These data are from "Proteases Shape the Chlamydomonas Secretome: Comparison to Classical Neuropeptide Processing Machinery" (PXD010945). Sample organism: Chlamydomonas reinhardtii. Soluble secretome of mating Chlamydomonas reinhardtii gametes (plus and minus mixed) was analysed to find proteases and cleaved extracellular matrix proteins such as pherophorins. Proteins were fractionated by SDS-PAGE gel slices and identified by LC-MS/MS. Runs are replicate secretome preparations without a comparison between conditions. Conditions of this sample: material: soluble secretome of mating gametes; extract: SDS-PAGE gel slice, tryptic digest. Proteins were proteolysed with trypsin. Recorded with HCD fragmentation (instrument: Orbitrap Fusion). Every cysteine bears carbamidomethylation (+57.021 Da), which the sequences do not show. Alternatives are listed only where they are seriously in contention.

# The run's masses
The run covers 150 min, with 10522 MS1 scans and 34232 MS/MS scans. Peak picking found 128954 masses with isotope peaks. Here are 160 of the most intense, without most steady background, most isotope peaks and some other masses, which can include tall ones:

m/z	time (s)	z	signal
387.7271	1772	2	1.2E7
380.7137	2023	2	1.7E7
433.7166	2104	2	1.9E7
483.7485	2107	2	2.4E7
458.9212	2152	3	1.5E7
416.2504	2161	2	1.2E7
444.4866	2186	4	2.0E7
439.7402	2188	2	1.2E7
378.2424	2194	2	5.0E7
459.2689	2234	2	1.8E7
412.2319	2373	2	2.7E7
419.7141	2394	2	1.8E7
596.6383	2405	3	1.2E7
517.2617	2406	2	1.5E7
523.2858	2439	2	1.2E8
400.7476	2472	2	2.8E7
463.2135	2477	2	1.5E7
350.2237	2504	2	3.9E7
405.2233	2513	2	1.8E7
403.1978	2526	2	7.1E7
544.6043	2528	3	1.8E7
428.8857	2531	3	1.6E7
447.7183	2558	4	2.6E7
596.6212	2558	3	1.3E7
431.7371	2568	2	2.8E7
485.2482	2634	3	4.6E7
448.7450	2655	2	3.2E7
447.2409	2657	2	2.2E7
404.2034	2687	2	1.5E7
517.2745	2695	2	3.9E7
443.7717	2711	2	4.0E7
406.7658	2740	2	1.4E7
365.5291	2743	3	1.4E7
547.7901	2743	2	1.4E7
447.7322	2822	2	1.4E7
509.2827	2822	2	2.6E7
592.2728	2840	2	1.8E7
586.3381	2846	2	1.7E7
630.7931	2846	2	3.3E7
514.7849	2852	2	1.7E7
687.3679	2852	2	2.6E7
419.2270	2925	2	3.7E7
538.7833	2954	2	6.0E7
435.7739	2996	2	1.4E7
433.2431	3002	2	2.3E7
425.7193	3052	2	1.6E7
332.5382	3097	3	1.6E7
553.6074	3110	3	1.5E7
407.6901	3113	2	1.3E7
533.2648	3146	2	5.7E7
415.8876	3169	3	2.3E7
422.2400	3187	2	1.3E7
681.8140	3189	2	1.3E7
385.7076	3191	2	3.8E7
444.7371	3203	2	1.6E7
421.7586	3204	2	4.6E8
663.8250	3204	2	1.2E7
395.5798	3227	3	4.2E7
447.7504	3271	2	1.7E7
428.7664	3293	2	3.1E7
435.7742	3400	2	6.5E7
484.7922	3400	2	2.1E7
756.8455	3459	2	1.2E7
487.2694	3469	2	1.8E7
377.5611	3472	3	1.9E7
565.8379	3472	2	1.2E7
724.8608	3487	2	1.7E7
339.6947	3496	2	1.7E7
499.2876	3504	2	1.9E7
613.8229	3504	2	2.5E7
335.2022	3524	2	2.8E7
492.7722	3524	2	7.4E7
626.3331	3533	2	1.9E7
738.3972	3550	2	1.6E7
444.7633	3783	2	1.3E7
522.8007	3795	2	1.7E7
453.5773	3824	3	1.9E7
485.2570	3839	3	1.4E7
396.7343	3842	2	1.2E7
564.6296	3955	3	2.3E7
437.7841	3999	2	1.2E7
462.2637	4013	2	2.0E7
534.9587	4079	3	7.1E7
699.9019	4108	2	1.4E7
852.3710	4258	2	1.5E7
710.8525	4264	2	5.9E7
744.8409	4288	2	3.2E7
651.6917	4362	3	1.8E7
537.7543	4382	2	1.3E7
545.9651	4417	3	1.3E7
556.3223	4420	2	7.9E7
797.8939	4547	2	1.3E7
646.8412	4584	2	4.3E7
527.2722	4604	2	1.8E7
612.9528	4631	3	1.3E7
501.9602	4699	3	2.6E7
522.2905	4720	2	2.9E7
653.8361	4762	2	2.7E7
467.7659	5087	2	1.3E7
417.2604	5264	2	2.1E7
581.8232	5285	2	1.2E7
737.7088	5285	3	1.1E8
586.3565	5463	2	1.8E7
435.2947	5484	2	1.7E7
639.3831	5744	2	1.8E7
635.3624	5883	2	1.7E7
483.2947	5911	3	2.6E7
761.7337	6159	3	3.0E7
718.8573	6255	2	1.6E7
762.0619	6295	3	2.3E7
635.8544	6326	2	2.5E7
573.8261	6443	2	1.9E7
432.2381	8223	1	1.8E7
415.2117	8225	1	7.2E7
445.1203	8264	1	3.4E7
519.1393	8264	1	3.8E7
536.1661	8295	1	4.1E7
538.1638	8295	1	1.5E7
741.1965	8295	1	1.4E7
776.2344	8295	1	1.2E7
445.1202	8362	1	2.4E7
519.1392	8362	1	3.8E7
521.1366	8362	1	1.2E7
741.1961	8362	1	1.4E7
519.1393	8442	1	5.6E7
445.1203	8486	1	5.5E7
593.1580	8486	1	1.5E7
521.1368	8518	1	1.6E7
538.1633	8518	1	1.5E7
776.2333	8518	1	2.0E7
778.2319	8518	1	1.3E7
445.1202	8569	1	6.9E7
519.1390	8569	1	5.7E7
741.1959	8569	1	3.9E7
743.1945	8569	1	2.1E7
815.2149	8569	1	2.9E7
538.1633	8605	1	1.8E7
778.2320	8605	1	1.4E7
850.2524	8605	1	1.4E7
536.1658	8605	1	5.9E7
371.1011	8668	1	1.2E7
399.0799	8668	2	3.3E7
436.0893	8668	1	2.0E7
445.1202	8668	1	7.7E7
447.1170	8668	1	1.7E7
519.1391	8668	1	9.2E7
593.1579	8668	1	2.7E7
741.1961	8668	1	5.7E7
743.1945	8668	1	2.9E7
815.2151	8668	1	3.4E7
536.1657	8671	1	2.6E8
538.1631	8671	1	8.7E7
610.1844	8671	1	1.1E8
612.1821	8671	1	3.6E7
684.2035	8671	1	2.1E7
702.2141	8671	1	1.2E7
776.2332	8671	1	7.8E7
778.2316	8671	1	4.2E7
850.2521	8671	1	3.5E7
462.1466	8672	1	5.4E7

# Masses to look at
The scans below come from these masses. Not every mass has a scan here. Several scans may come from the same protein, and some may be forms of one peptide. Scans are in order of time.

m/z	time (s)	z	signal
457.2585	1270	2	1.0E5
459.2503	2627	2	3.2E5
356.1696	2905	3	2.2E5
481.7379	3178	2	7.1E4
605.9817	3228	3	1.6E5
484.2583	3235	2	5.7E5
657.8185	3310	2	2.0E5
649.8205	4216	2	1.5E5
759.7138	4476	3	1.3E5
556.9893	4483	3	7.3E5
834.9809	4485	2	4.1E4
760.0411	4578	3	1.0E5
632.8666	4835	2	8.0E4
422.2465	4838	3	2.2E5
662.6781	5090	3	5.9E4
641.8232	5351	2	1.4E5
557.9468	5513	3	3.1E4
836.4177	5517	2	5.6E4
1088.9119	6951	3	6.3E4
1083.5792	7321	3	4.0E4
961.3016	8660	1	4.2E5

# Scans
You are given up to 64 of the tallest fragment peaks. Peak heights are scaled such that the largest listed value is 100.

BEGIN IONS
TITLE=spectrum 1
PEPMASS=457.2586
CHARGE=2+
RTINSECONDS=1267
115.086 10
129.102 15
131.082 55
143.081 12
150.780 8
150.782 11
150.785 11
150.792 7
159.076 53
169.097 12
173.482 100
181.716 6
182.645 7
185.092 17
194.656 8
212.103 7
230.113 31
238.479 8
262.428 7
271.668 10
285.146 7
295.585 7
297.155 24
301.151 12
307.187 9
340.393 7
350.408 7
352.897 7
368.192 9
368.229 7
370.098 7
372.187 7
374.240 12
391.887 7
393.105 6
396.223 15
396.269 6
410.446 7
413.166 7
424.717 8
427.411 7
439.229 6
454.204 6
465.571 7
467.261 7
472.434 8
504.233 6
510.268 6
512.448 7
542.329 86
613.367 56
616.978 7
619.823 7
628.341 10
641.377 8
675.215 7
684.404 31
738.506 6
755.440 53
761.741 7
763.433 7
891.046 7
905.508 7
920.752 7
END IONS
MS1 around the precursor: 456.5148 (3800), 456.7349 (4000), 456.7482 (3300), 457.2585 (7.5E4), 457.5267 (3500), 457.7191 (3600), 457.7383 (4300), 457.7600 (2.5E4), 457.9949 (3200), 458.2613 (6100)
Ion assignments: 542.329: y6, 613.367: y7, 131.082: a2, 159.076: b2, 755.440: y9, 684.404: y8, 230.113: b3, 297.155: int APAG, 129.102: y1-H2O, 396.223: int PAGAV, 143.081: int AA, 301.151: b4, 169.097: int AP, 374.240: y4, 271.668: y6 2+, 115.086: int AA-CO, 307.187: y7 2+, 212.103: b3-H2O, 372.187: b5
Possible identities:
1. SAAAAPAGAVK, 99%
Source protein: Aminotransferase class I/classII large domain-containing protein (CHLRE_02g147302v5, A0A2K3E3U1)

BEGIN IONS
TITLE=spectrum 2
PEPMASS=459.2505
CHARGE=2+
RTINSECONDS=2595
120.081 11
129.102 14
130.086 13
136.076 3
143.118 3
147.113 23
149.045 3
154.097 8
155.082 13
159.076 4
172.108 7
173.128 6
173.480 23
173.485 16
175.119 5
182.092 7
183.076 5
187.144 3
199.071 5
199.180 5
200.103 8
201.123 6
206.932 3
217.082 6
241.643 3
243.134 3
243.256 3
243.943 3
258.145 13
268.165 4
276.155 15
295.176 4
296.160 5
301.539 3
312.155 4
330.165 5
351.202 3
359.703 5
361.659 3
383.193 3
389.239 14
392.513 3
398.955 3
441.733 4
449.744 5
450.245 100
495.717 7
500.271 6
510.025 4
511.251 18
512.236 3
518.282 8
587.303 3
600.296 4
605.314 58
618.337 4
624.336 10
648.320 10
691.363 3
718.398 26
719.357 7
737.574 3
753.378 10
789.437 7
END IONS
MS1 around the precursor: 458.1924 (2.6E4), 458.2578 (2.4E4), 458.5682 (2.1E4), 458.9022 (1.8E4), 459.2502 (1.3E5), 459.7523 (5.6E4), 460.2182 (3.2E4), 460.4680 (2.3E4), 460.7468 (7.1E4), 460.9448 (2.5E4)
Ion assignments: 450.245: parent-H2O 2+, 605.314: y5, 718.398: y6, 147.113: y1, 511.251: b5-H2O, 276.155: y2, 389.239: y3, 129.102: y1-H2O, 130.086: y1-NH3, 258.145: y2-H2O, 624.336: b6-H2O, 753.378: b7-H2O, 518.282: y4, 200.103: b2, 182.092: b2-H2O, 789.437: y7, 172.108: a2, 201.123: int LS, 500.271: y4-H2O, 173.128: int LS-CO, 217.082: int SE, 296.160: b3-NH3, 330.165: int LSE, 183.076: b2-NH3, 359.703: y6 2+, 199.071: int SE-H2O, 312.155: int LSE-H2O, 295.176: b3-H2O, 383.193: b4-NH3, 243.134: int EL, 512.236: b5-NH3, 587.303: y5-H2O
Possible identities:
1. QALSELEK, 99%
Source protein: RNA helicase (CHLRE_03g158750v5, A0A2K3DW82)

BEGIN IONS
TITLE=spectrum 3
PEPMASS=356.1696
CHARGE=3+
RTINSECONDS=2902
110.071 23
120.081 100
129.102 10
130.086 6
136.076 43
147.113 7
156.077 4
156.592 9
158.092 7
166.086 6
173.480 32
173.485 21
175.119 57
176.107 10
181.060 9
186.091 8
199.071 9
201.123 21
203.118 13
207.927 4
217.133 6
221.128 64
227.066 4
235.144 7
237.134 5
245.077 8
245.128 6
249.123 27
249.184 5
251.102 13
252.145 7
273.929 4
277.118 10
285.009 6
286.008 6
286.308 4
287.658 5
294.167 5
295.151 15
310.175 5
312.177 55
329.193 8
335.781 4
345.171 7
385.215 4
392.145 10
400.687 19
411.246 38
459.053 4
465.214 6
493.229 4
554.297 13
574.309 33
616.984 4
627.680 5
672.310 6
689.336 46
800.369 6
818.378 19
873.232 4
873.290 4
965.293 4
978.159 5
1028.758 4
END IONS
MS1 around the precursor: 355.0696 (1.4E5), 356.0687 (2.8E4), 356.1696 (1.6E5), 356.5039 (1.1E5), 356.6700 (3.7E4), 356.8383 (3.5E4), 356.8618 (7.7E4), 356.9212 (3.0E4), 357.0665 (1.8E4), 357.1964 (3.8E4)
Ion assignments: 120.081: Imm-F, 221.128: a2, 175.119: y1, 312.177: y2, 689.336: y5, 136.076: Imm-Y, 411.246: y3, 574.309: y4, 249.123: b2, 110.071: Imm-H, 400.687: y6-H2O 2+, 818.378: y6, 295.151: y2-NH3, 277.118: int FE, 392.145: int FED, 156.592: y2 2+, 245.077: int ED, 345.171: y5 2+, 158.092: y1-NH3, 672.310: y5-NH3, 800.369: y6-H2O, 237.134: int VH, 294.167: y2-H2O, 287.658: y4 2+, 227.066: int ED-H2O
Possible identities:
1. TFEDYVHR, 99%
Source protein: RNA helicase (CHLRE_03g158750v5, A0A2K3DW82)

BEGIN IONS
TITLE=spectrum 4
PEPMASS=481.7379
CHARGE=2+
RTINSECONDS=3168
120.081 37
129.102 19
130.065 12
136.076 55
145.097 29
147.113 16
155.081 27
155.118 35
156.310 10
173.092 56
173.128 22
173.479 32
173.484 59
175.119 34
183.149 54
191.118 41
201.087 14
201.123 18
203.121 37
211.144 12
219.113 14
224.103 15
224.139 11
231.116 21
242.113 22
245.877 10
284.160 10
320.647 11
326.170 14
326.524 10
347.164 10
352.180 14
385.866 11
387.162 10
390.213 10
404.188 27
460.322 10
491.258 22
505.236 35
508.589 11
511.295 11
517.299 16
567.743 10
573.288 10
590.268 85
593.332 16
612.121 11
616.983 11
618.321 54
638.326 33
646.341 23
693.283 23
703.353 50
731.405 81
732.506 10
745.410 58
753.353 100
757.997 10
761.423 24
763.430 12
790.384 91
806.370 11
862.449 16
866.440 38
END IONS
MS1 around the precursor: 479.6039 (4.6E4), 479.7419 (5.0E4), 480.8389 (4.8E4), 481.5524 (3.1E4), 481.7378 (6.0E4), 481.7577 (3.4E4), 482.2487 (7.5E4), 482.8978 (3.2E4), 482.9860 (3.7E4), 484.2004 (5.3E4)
Ion assignments: 790.384: y6, 590.268: y4, 173.092: b2, 703.353: y5, 175.119: y1, 145.097: a2, 155.081: b2-H2O, 404.188: y3, 242.113: b3-H2O, 352.180: y5 2+, 387.162: y3-NH3
Possible identities:
1. ATSLWNDR, 99%
Source protein: RNA helicase (CHLRE_03g158750v5, A0A2K3DW82)

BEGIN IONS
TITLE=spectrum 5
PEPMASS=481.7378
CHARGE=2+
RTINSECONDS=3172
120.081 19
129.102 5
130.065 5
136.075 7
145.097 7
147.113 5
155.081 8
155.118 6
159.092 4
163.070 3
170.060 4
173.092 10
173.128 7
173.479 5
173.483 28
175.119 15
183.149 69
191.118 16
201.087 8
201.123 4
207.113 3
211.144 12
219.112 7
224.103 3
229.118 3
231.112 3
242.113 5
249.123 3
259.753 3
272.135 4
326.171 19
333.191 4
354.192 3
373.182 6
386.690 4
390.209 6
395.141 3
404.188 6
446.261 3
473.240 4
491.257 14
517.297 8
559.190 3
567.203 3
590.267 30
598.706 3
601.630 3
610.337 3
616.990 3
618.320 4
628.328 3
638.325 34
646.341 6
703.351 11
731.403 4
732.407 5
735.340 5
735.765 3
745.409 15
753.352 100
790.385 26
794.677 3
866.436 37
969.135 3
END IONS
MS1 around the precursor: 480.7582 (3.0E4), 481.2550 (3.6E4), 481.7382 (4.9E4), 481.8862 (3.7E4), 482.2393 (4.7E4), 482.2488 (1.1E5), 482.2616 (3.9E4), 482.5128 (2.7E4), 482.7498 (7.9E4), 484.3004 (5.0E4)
The same precursor as scan 4 and at about the same time. The peaks in common include scan 4's b2, y1, y3, y4, y5 and y6.
Ion assignments: 590.267: y4, 790.385: y6, 175.119: y1, 703.351: y5, 173.092: b2, 155.081: b2-H2O, 145.097: a2, 404.188: y3, 242.113: b3-H2O, 386.690: y6-H2O 2+, 159.092: Imm-W, 272.135: y2-H2O
Possible identities:
1. ATSLWNDR, 99%
Source protein: RNA helicase (CHLRE_03g158750v5, A0A2K3DW82)
Probably mixed in: AFVEAGIEK, charge 2, m/z 482.26; its peaks: 147.113: y1, 219.112: b2, 446.261: y4, 517.297: y5, 646.341: y6, 745.409: y7

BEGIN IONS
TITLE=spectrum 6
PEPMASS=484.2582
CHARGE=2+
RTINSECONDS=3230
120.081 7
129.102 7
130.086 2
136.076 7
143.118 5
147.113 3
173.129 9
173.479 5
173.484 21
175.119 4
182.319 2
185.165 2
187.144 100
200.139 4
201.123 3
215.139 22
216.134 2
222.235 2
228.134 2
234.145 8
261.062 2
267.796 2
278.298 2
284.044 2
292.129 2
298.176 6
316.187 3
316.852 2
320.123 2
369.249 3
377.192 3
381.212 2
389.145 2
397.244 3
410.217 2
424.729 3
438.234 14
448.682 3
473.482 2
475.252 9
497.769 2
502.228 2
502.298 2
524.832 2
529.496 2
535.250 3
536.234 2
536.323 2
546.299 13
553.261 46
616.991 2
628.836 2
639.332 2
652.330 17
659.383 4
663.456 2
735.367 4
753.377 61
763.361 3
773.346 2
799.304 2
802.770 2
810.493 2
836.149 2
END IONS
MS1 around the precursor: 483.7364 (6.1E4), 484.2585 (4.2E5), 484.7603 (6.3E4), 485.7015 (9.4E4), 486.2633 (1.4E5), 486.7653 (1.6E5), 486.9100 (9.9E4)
Ion assignments: 187.144: a2, 753.377: y7, 553.261: y5, 215.139: b2, 652.330: y6, 438.234: y4, 475.252: parent-H2O 2+, 173.129: int TV-CO, 234.145: y2, 120.081: Imm-F, 129.102: y1-H2O, 298.176: b3-H2O, 735.367: y7-H2O, 316.187: b3, 535.250: y5-H2O, 424.729: y8-H2O 2+, 201.123: int TV, 377.192: y7 2+, 397.244: b4-H2O, 147.113: y1, 536.234: y5-NH3, 381.212: y3, 216.134: y2-H2O, 292.129: int GFS, 130.086: y1-NH3, 320.123: int N[Deamidated]GF
Possible identities:
1. TLTVN[Deamidated]GFSK, 99%
Source protein: Aminotransferase class I/classII large domain-containing protein (CHLRE_02g147302v5, A0A2K3E3U1)

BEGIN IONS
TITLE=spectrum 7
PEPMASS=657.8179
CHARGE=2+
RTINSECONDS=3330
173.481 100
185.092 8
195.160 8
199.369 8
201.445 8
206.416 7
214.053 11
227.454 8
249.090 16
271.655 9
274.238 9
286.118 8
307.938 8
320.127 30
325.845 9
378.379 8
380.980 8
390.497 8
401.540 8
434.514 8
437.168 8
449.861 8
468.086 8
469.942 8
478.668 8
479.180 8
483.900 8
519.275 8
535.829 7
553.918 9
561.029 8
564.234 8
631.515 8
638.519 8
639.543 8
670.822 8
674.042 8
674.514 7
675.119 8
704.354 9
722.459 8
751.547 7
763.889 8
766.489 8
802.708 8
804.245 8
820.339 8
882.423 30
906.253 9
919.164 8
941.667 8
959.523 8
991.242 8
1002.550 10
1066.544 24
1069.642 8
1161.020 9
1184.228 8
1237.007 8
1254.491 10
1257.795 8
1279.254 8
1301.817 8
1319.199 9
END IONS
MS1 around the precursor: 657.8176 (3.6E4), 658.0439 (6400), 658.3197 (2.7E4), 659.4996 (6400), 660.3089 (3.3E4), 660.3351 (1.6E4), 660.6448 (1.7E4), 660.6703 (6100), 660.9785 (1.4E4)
Ion assignments: 320.127: b3, 882.423: y8, 1066.544: y10, 249.090: b2, 1002.550: y10-CH4SO, 185.092: b2-CH4SO
Possible identities:
1. TM[Oxidation]ALTDLATSM[Oxidation]K, 90%
Source protein: Aminotransferase class I/classII large domain-containing protein (CHLRE_02g147302v5, A0A2K3E3U1)

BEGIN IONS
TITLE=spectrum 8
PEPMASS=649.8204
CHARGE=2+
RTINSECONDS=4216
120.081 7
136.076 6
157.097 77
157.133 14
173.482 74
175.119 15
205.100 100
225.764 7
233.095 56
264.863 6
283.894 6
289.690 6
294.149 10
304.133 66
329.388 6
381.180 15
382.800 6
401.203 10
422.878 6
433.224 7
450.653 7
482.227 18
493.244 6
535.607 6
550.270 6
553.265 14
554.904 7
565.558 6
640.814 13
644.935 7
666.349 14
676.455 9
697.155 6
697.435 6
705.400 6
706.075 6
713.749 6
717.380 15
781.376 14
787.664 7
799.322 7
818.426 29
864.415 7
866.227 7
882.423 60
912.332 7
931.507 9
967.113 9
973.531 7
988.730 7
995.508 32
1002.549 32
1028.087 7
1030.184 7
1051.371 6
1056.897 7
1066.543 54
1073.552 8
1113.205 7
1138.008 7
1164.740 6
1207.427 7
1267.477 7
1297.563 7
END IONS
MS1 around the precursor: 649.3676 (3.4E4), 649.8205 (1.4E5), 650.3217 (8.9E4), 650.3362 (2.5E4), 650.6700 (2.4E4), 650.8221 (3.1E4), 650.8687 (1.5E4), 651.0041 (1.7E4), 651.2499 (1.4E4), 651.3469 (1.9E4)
Relative to scan 7, the neutral mass is about 16.00 Da lighter. Recurring here: that scan's y8 and y10. Shifted by that mass: that scan's b2 to 233.095, b3 to 304.133.
Ion assignments: 205.100: a2, 304.133: b3, 882.423: y8, 233.095: b2, 1066.543: y10, 995.508: y9, 1002.549: y10-CH4SO, 818.426: y8-CH4SO, 482.227: y4, 717.380: y7-CH4SO, 381.180: y3, 781.376: y7, 553.265: y5, 666.349: y6, 640.814: parent-H2O 2+, 401.203: int ALTD, 294.149: y2, 931.507: y9-CH4SO, 864.415: y8-H2O
Possible identities:
1. TMALTDLATSM[Oxidation]K, 99%
Source protein: Aminotransferase class I/classII large domain-containing protein (CHLRE_02g147302v5, A0A2K3E3U1)

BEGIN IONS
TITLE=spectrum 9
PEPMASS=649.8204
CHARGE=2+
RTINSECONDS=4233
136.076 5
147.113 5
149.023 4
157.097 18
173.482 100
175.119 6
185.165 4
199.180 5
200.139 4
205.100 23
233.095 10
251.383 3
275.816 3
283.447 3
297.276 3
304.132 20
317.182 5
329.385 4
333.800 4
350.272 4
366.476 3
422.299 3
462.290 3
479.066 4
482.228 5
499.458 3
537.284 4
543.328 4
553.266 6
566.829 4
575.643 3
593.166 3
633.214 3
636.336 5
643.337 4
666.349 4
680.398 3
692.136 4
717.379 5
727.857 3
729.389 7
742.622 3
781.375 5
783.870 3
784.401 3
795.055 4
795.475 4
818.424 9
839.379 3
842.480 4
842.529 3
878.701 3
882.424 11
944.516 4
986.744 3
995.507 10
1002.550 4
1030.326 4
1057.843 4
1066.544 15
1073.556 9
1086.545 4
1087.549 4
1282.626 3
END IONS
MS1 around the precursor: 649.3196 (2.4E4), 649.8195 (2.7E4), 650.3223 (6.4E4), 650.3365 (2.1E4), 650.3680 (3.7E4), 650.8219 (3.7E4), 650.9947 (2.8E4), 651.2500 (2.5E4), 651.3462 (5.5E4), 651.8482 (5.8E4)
The same precursor as scan 8 and at about the same time. Recurring here: scan 8's b3, y4, y5, y6, y7, y8, y9 and y10.
Ion assignments: 205.100: a2, 304.132: b3, 1066.544: y10, 882.424: y8, 233.095: b2, 995.507: y9, 818.424: y8-CH4SO, 553.266: y5, 781.375: y7, 317.182: y3-CH4SO, 147.113: y1, 482.228: y4, 717.379: y7-CH4SO, 1002.550: y10-CH4SO, 666.349: y6
Possible identities:
1. TMALTDLATSM[Oxidation]K, 99%
Source protein: Aminotransferase class I/classII large domain-containing protein (CHLRE_02g147302v5, A0A2K3E3U1)

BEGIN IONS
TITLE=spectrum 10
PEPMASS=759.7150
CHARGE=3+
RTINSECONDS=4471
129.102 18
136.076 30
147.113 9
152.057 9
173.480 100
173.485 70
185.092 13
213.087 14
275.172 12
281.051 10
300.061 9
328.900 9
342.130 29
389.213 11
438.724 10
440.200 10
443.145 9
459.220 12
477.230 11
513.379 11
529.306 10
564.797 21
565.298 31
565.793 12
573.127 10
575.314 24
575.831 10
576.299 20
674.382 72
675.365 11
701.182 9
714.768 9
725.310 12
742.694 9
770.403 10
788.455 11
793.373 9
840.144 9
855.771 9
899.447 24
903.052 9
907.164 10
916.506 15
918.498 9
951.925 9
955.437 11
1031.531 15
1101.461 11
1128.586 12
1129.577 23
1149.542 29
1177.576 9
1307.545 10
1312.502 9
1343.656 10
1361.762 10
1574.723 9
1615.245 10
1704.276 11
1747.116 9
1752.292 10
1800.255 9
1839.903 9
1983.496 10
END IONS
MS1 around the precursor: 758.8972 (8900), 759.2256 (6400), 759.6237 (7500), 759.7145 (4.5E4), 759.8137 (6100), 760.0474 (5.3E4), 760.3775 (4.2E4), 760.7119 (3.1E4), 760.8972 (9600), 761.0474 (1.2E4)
Ion assignments: 674.382: y7, 136.076: Imm-Y, 342.130: int PDE, 1149.542: b10, 899.447: b8, 575.314: y6, 564.797: y11 2+, 129.102: y1-H2O, 1031.531: y10, 916.506: y9, 459.220: y5-NH3, 1128.586: y11, 275.172: y3, 389.213: y4, 770.403: b7, 147.113: y1, 793.373: b14-H2O 2+
Possible identities:
1. LKEDNGLEYSPDEIVVSNGAK, 99%
Source protein: Aminotransferase class I/classII large domain-containing protein (CHLRE_02g147302v5, A0A2K3E3U1)

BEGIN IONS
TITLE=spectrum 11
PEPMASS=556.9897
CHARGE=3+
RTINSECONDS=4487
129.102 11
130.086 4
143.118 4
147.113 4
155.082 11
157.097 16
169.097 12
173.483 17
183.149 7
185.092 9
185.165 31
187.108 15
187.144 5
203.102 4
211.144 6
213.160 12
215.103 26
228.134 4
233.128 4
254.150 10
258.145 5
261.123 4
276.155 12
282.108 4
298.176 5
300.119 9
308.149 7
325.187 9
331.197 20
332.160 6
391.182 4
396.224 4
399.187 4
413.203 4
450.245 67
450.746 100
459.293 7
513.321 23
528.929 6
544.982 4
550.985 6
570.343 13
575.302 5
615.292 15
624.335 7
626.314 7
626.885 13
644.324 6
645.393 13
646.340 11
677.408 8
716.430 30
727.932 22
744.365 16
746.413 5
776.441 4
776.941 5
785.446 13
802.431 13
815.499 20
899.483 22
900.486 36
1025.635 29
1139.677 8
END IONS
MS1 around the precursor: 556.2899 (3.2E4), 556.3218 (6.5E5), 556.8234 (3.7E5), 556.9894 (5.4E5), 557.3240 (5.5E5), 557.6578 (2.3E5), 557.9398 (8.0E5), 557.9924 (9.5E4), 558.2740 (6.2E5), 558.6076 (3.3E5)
Ion assignments: 716.430: y7, 1025.635: y10, 215.103: b2, 513.321: y10 2+, 727.932: y14 2+, 815.499: y8, 331.197: y3, 157.097: y3-H2O 2+, 187.108: a2, 570.343: y11 2+, 645.393: y6, 785.446: y15 2+, 626.885: y12 2+, 129.102: y1-H2O, 325.187: int LNP, 677.408: y13 2+, 1139.677: y11, 626.314: b6-H2O, 459.293: y4, 644.324: b6, 550.985: parent-H2O 3+, 258.145: int VAS, 776.941: y15-H2O 2+ 13C, 776.441: y15-H2O 2+, 147.113: y1, 399.187: b4-H2O, 130.086: y1-NH3
Possible identities:
1. VDTTLNPLVASVKPSK, 99%
Source protein: Aminotransferase class I/classII large domain-containing protein (CHLRE_02g147302v5, A0A2K3E3U1)
Probably mixed in: VLPGVAALDEK, charge 2, m/z 556.32; its peaks: 213.160: b2, 276.155: y2, 391.182: y3, 575.302: y5, 646.340: y6, 802.431: y8, 899.483: y9

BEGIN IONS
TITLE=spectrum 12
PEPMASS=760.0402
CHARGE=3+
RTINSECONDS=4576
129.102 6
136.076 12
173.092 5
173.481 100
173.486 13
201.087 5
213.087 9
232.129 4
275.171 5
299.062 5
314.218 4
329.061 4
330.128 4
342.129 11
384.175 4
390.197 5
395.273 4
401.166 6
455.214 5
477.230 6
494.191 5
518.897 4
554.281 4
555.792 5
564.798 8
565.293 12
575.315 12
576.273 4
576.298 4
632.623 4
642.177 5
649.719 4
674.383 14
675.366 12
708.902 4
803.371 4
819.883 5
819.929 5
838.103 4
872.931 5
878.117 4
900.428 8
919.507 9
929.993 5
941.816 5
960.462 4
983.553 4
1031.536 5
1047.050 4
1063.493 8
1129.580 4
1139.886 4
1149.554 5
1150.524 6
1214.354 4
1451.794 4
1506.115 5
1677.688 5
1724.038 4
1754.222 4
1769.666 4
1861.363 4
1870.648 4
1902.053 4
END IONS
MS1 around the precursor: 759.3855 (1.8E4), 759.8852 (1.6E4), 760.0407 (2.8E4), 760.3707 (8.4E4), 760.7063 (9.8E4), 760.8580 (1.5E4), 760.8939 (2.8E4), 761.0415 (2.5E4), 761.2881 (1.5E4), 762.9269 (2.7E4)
Against scan 10, this peptide measures about 0.98 Da heavier. Shared peaks include scan 10's y3, y6, y7, y10 and y11 2+. Shifted by that mass: that scan's b8 to 900.428, b10 to 1150.524.
Ion assignments: 674.383: y7, 575.315: y6, 136.076: Imm-Y, 564.798: y11 2+, 1063.493: b9, 900.428: b8, 1150.524: b10, 129.102: y1-H2O, 555.792: y11-H2O 2+, 1031.536: y10, 275.171: y3
Possible identities:
1. LKEDN[Deamidated]GLEYSPDEIVVSNGAK, 80%
Source protein: Aminotransferase class I/classII large domain-containing protein (CHLRE_02g147302v5, A0A2K3E3U1), if the peptide is right

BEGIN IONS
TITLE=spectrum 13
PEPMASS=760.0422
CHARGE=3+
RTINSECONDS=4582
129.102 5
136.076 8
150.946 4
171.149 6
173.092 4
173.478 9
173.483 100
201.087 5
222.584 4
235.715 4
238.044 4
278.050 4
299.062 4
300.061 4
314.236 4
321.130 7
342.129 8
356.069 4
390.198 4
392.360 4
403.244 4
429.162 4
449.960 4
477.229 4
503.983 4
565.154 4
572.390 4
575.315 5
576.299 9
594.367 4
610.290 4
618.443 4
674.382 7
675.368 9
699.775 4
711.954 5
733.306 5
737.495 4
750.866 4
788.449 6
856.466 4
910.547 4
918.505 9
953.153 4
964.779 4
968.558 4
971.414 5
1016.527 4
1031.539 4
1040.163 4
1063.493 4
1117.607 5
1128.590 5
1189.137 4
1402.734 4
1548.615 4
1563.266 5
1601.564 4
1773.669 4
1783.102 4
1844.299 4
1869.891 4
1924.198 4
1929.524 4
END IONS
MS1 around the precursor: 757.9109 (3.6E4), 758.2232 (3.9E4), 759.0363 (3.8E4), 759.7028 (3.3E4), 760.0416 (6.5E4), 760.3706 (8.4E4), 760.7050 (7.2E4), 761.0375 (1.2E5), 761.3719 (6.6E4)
Ion assignments: 675.368: y7, 576.299: y6, 136.076: Imm-Y, 788.449: y8, 129.102: y1-H2O, 477.229: y5, 390.198: y4
Possible identities:
1. LKEDNGLEYSPDEIVVSN[Deamidated]GAK, 40%
2. LKEDN[Deamidated]GLEYSPDEIVVSNGAK, 30%
Localization is not certain.
Source protein: Aminotransferase class I/classII large domain-containing protein (CHLRE_02g147302v5, A0A2K3E3U1), if the peptide is right

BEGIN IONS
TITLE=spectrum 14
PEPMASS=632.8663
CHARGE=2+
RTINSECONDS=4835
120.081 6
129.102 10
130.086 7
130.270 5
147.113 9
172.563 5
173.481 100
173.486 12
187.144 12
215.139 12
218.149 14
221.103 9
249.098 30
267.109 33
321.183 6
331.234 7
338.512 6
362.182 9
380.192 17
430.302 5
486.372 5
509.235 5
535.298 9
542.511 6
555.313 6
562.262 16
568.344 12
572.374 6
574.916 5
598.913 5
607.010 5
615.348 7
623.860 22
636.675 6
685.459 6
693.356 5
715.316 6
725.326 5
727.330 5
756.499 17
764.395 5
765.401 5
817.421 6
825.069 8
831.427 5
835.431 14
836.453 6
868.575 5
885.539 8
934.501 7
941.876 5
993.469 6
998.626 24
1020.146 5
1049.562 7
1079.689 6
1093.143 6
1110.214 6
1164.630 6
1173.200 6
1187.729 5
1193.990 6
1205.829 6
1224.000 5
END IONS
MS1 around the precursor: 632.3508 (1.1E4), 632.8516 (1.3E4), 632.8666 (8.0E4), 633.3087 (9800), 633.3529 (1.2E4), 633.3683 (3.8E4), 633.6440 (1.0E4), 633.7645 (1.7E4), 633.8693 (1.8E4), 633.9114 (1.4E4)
Ion assignments: 267.109: b2, 249.098: b2-H2O, 998.626: y10, 623.860: parent-H2O 2+, 380.192: b3, 756.499: y8, 562.262: b5-H2O, 835.431: b8, 218.149: y2, 568.344: y11 2+, 129.102: y1-H2O, 362.182: b3-H2O, 147.113: y1, 885.539: y9, 934.501: b9, 331.234: y3, 130.086: y1-NH3, 817.421: b8-H2O, 572.374: y6, 685.459: y7, 509.235: b4, 430.302: y4, 693.356: b6, 764.395: b7
Possible identities:
1. EHLEALAAVIAK, 99%
Source protein: Aminotransferase class I/classII large domain-containing protein (CHLRE_02g147302v5, A0A2K3E3U1)

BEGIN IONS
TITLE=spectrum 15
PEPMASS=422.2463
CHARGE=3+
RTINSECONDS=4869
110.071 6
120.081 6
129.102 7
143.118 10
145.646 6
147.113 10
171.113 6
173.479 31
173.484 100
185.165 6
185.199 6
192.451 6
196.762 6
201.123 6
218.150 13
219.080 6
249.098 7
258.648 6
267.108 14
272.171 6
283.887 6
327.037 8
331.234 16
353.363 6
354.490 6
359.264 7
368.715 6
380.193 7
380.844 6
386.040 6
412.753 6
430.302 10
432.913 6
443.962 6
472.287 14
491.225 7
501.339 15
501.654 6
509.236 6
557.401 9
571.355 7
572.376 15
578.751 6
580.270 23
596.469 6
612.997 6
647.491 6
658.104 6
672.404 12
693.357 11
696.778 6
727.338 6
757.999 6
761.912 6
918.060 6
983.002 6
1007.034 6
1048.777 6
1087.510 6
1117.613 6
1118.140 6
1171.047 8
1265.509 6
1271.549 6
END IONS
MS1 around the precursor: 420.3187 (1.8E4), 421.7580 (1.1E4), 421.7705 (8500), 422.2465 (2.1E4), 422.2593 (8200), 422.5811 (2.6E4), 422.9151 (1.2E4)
The same neutral mass as scan 14, at another charge. The peaks in common include scan 14's b3, b4, b6, y1, y2, y3, y4 and y6.
Ion assignments: 580.270: b5, 331.234: y3, 572.376: y6, 501.339: y5, 267.108: b2, 218.150: y2, 693.357: b6, 147.113: y1, 430.302: y4, 380.193: b3, 129.102: y1-H2O, 491.225: b4-H2O, 249.098: b2-H2O, 110.071: Imm-H, 201.123: y2-NH3, 509.236: b4
Possible identities:
1. EHLEALAAVIAK, 99%
Source protein: Aminotransferase class I/classII large domain-containing protein (CHLRE_02g147302v5, A0A2K3E3U1)

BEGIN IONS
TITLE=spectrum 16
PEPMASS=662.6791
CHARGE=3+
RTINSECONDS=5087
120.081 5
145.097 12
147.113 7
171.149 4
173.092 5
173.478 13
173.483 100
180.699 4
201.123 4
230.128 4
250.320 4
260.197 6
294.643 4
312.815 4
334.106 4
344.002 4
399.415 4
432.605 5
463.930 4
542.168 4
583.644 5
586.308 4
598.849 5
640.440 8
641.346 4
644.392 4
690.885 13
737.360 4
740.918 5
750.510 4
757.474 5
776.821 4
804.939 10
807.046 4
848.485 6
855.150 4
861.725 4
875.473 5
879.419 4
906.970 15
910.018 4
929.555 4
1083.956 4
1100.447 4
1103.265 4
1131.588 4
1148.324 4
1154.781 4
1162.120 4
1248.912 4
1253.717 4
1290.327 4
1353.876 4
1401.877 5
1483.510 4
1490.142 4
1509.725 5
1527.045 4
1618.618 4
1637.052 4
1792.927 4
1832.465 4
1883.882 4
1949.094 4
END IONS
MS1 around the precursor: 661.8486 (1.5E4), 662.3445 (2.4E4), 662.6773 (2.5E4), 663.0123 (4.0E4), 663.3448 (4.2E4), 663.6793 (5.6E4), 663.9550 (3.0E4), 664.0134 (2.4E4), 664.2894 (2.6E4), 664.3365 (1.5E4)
Ion assignments: 906.970: y17 2+, 690.885: y13 2+, 145.097: a2, 804.939: y15 2+, 640.440: y6, 147.113: y1, 260.197: y2, 173.092: b2, 120.081: Imm-F
Possible identities:
1. TAGM[Oxidation]EVGQVGFHDPALVLK isolated at M+1, 80%
Source protein: NFACT RNA-binding domain-containing protein (CHLRE_06g275300v5, A8HVC8), if the peptide is right

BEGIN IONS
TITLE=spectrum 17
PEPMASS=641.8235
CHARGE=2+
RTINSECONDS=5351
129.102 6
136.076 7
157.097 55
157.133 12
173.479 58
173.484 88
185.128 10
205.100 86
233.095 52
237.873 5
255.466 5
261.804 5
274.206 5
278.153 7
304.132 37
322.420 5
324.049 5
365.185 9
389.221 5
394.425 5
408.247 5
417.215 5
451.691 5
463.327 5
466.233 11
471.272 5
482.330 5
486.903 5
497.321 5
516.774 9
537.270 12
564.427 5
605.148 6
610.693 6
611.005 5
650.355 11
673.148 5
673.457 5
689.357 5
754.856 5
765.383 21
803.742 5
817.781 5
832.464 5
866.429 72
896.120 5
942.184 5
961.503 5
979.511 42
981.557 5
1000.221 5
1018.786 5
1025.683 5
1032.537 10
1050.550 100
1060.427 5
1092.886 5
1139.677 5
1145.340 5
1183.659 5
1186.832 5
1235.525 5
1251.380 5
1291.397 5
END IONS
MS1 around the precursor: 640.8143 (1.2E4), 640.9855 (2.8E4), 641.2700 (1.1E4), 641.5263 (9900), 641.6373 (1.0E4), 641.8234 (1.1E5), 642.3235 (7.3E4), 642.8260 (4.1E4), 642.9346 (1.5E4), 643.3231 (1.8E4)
Against scan 8, the neutral mass is about 15.99 Da lighter. Shared peaks include that scan's b2 and b3. Moved by the same mass: that scan's y2 to 278.153, y3 to 365.185, y4 to 466.233, y5 to 537.270, y6 to 650.355.
Ion assignments: 1050.550: y10, 205.100: a2, 866.429: y8, 233.095: b2, 979.511: y9, 304.132: b3, 765.383: y7, 157.133: int AL-CO, 537.270: y5, 466.233: y4, 650.355: y6, 185.128: int AL, 1032.537: y10-H2O, 365.185: y3, 516.774: y10-H2O 2+, 278.153: y2, 129.102: y1-H2O, 961.503: y9-H2O, 417.215: b4, 389.221: a4
Possible identities:
1. TMALTDLATSMK, 99%
Source protein: Aminotransferase class I/classII large domain-containing protein (CHLRE_02g147302v5, A0A2K3E3U1)

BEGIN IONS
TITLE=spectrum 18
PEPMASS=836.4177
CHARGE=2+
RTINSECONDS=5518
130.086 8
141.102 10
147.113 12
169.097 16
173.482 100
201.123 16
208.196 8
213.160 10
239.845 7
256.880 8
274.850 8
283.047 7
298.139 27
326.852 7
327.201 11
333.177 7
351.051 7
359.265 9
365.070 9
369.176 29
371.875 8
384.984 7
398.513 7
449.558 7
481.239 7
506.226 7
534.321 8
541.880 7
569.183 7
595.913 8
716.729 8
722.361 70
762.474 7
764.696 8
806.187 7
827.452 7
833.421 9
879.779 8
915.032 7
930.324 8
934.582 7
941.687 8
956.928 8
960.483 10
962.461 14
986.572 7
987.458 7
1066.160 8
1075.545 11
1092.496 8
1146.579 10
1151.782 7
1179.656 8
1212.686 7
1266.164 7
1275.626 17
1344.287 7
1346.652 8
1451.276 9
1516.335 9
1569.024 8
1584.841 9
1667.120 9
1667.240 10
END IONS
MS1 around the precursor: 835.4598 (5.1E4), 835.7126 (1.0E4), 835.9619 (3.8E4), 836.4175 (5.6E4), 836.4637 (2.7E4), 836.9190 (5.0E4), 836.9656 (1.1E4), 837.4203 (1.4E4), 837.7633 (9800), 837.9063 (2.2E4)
Ion assignments: 722.361: y13 2+, 369.176: int PAEA, 298.139: int PAE, 1275.626: y11, 201.123: a2, 962.461: y8, 147.113: y1, 1075.545: y9, 1146.579: y10, 833.421: y7, 359.265: y3, 1346.652: y12, 130.086: y1-NH3
Possible identities:
1. DIPAEALEDCAQLVK, 99%
Source protein: NFACT RNA-binding domain-containing protein (CHLRE_06g275300v5, A8HVC8)

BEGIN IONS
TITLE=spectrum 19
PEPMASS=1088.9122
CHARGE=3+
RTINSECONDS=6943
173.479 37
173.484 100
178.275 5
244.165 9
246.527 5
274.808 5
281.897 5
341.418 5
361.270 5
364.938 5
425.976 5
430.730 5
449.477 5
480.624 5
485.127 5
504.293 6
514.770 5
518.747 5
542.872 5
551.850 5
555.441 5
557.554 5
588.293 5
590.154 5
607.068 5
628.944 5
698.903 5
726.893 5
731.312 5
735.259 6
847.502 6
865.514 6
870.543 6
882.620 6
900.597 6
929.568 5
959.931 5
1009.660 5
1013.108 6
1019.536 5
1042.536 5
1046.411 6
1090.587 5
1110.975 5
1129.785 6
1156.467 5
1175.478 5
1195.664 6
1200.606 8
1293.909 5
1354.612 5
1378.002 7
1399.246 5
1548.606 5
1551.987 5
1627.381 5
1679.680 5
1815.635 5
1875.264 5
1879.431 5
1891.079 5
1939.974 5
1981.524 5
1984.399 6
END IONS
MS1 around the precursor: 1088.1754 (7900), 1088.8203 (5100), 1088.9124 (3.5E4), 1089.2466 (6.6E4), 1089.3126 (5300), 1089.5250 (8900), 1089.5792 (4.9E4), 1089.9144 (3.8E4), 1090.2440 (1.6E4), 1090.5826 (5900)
Ion assignments: 244.165: y2, 1200.606: y22 2+, 1195.664: y11, 847.502: b9-H2O, 865.514: b9, 1042.536: y19-NH3 2+
Possible identities:
1. LANATPVVVPTTPEQGFLM[Oxidation]SPQQLEAALTPK, 60%
Source protein: Aminotransferase class I/classII large domain-containing protein (CHLRE_02g147302v5, A0A2K3E3U1), if the peptide is right

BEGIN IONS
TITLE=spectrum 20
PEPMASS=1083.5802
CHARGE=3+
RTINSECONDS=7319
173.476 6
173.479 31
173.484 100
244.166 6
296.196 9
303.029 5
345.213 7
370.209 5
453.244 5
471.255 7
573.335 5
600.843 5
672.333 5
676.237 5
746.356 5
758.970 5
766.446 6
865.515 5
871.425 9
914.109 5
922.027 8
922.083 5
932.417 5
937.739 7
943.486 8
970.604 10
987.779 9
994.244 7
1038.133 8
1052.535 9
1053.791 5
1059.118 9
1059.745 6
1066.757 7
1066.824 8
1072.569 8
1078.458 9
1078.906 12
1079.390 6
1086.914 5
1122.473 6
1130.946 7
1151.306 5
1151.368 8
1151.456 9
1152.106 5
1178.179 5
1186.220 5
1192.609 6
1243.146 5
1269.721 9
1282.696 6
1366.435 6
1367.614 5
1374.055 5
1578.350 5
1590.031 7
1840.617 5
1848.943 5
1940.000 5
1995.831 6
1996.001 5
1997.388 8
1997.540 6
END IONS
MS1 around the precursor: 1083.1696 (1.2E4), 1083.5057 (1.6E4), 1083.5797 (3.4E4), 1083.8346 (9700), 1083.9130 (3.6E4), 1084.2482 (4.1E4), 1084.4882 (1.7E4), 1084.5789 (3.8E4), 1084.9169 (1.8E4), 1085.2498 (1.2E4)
Ion assignments: 471.255: b5, 345.213: y3, 1192.609: y22 2+, 1282.696: y12, 766.446: b8, 244.166: y2, 370.209: b4, 453.244: b5-H2O, 865.515: b9
Possible identities:
1. LANATPVVVPTTPEQGFLMSPQQLEAALTPK, 60%
Source protein: Aminotransferase class I/classII large domain-containing protein (CHLRE_02g147302v5, A0A2K3E3U1), if the peptide is right

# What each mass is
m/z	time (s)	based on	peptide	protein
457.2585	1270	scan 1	SAAAAPAGAVK	Aminotransferase class I/classII large domain-containing protein (A0A2K3E3U1)
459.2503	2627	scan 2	QALSELEK	RNA helicase (A0A2K3DW82)
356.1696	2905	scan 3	TFEDYVHR	RNA helicase (A0A2K3DW82)
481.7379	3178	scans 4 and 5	ATSLWNDR	RNA helicase (A0A2K3DW82)
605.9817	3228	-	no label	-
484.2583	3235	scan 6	TLTVN[Deamidated]GFSK	Aminotransferase class I/classII large domain-containing protein (A0A2K3E3U1)
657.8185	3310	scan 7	TM[Oxidation]ALTDLATSM[Oxidation]K	Aminotransferase class I/classII large domain-containing protein (A0A2K3E3U1)
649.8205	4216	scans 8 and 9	TMALTDLATSM[Oxidation]K	Aminotransferase class I/classII large domain-containing protein (A0A2K3E3U1)
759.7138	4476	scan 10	LKEDNGLEYSPDEIVVSNGAK	Aminotransferase class I/classII large domain-containing protein (A0A2K3E3U1)
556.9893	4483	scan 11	VDTTLNPLVASVKPSK	Aminotransferase class I/classII large domain-containing protein (A0A2K3E3U1)
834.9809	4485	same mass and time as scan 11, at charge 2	VDTTLNPLVASVKPSK	Aminotransferase class I/classII large domain-containing protein (A0A2K3E3U1)
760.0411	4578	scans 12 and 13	LKEDN[Deamidated]GLEYSPDEIVVSNGAK (uncertain)	Aminotransferase class I/classII large domain-containing protein (A0A2K3E3U1), if the peptide is right
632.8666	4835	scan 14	EHLEALAAVIAK	Aminotransferase class I/classII large domain-containing protein (A0A2K3E3U1)
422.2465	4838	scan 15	EHLEALAAVIAK	Aminotransferase class I/classII large domain-containing protein (A0A2K3E3U1)
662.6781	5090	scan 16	TAGM[Oxidation]EVGQVGFHDPALVLK isolated at M+1 (uncertain)	NFACT RNA-binding domain-containing protein (A8HVC8), if the peptide is right
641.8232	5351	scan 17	TMALTDLATSMK	Aminotransferase class I/classII large domain-containing protein (A0A2K3E3U1)
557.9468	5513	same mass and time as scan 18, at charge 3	DIPAEALEDCAQLVK	NFACT RNA-binding domain-containing protein (A8HVC8)
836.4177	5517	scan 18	DIPAEALEDCAQLVK	NFACT RNA-binding domain-containing protein (A8HVC8)
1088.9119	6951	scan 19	LANATPVVVPTTPEQGFLM[Oxidation]SPQQLEAALTPK (uncertain)	Aminotransferase class I/classII large domain-containing protein (A0A2K3E3U1), if the peptide is right
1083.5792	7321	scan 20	LANATPVVVPTTPEQGFLMSPQQLEAALTPK (uncertain)	Aminotransferase class I/classII large domain-containing protein (A0A2K3E3U1), if the peptide is right
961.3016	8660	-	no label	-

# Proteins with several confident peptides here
- Scans 1, 6, 7, 8, 9, 10, 11, 14, 15 and 17: 6 peptides of Aminotransferase class I/classII large domain-containing protein (CHLRE_02g147302v5, A0A2K3E3U1). These scans cover residues 2-40, 94-114, 197-208 and 243-251 of its 425 residues. Scans 12, 13, 19 and 20 may belong here too.
- Scans 2, 3, 4 and 5: 3 peptides of RNA helicase (CHLRE_03g158750v5, A0A2K3DW82). These scans cover residues 455-462, 475-482 and 492-499 of its 570 residues.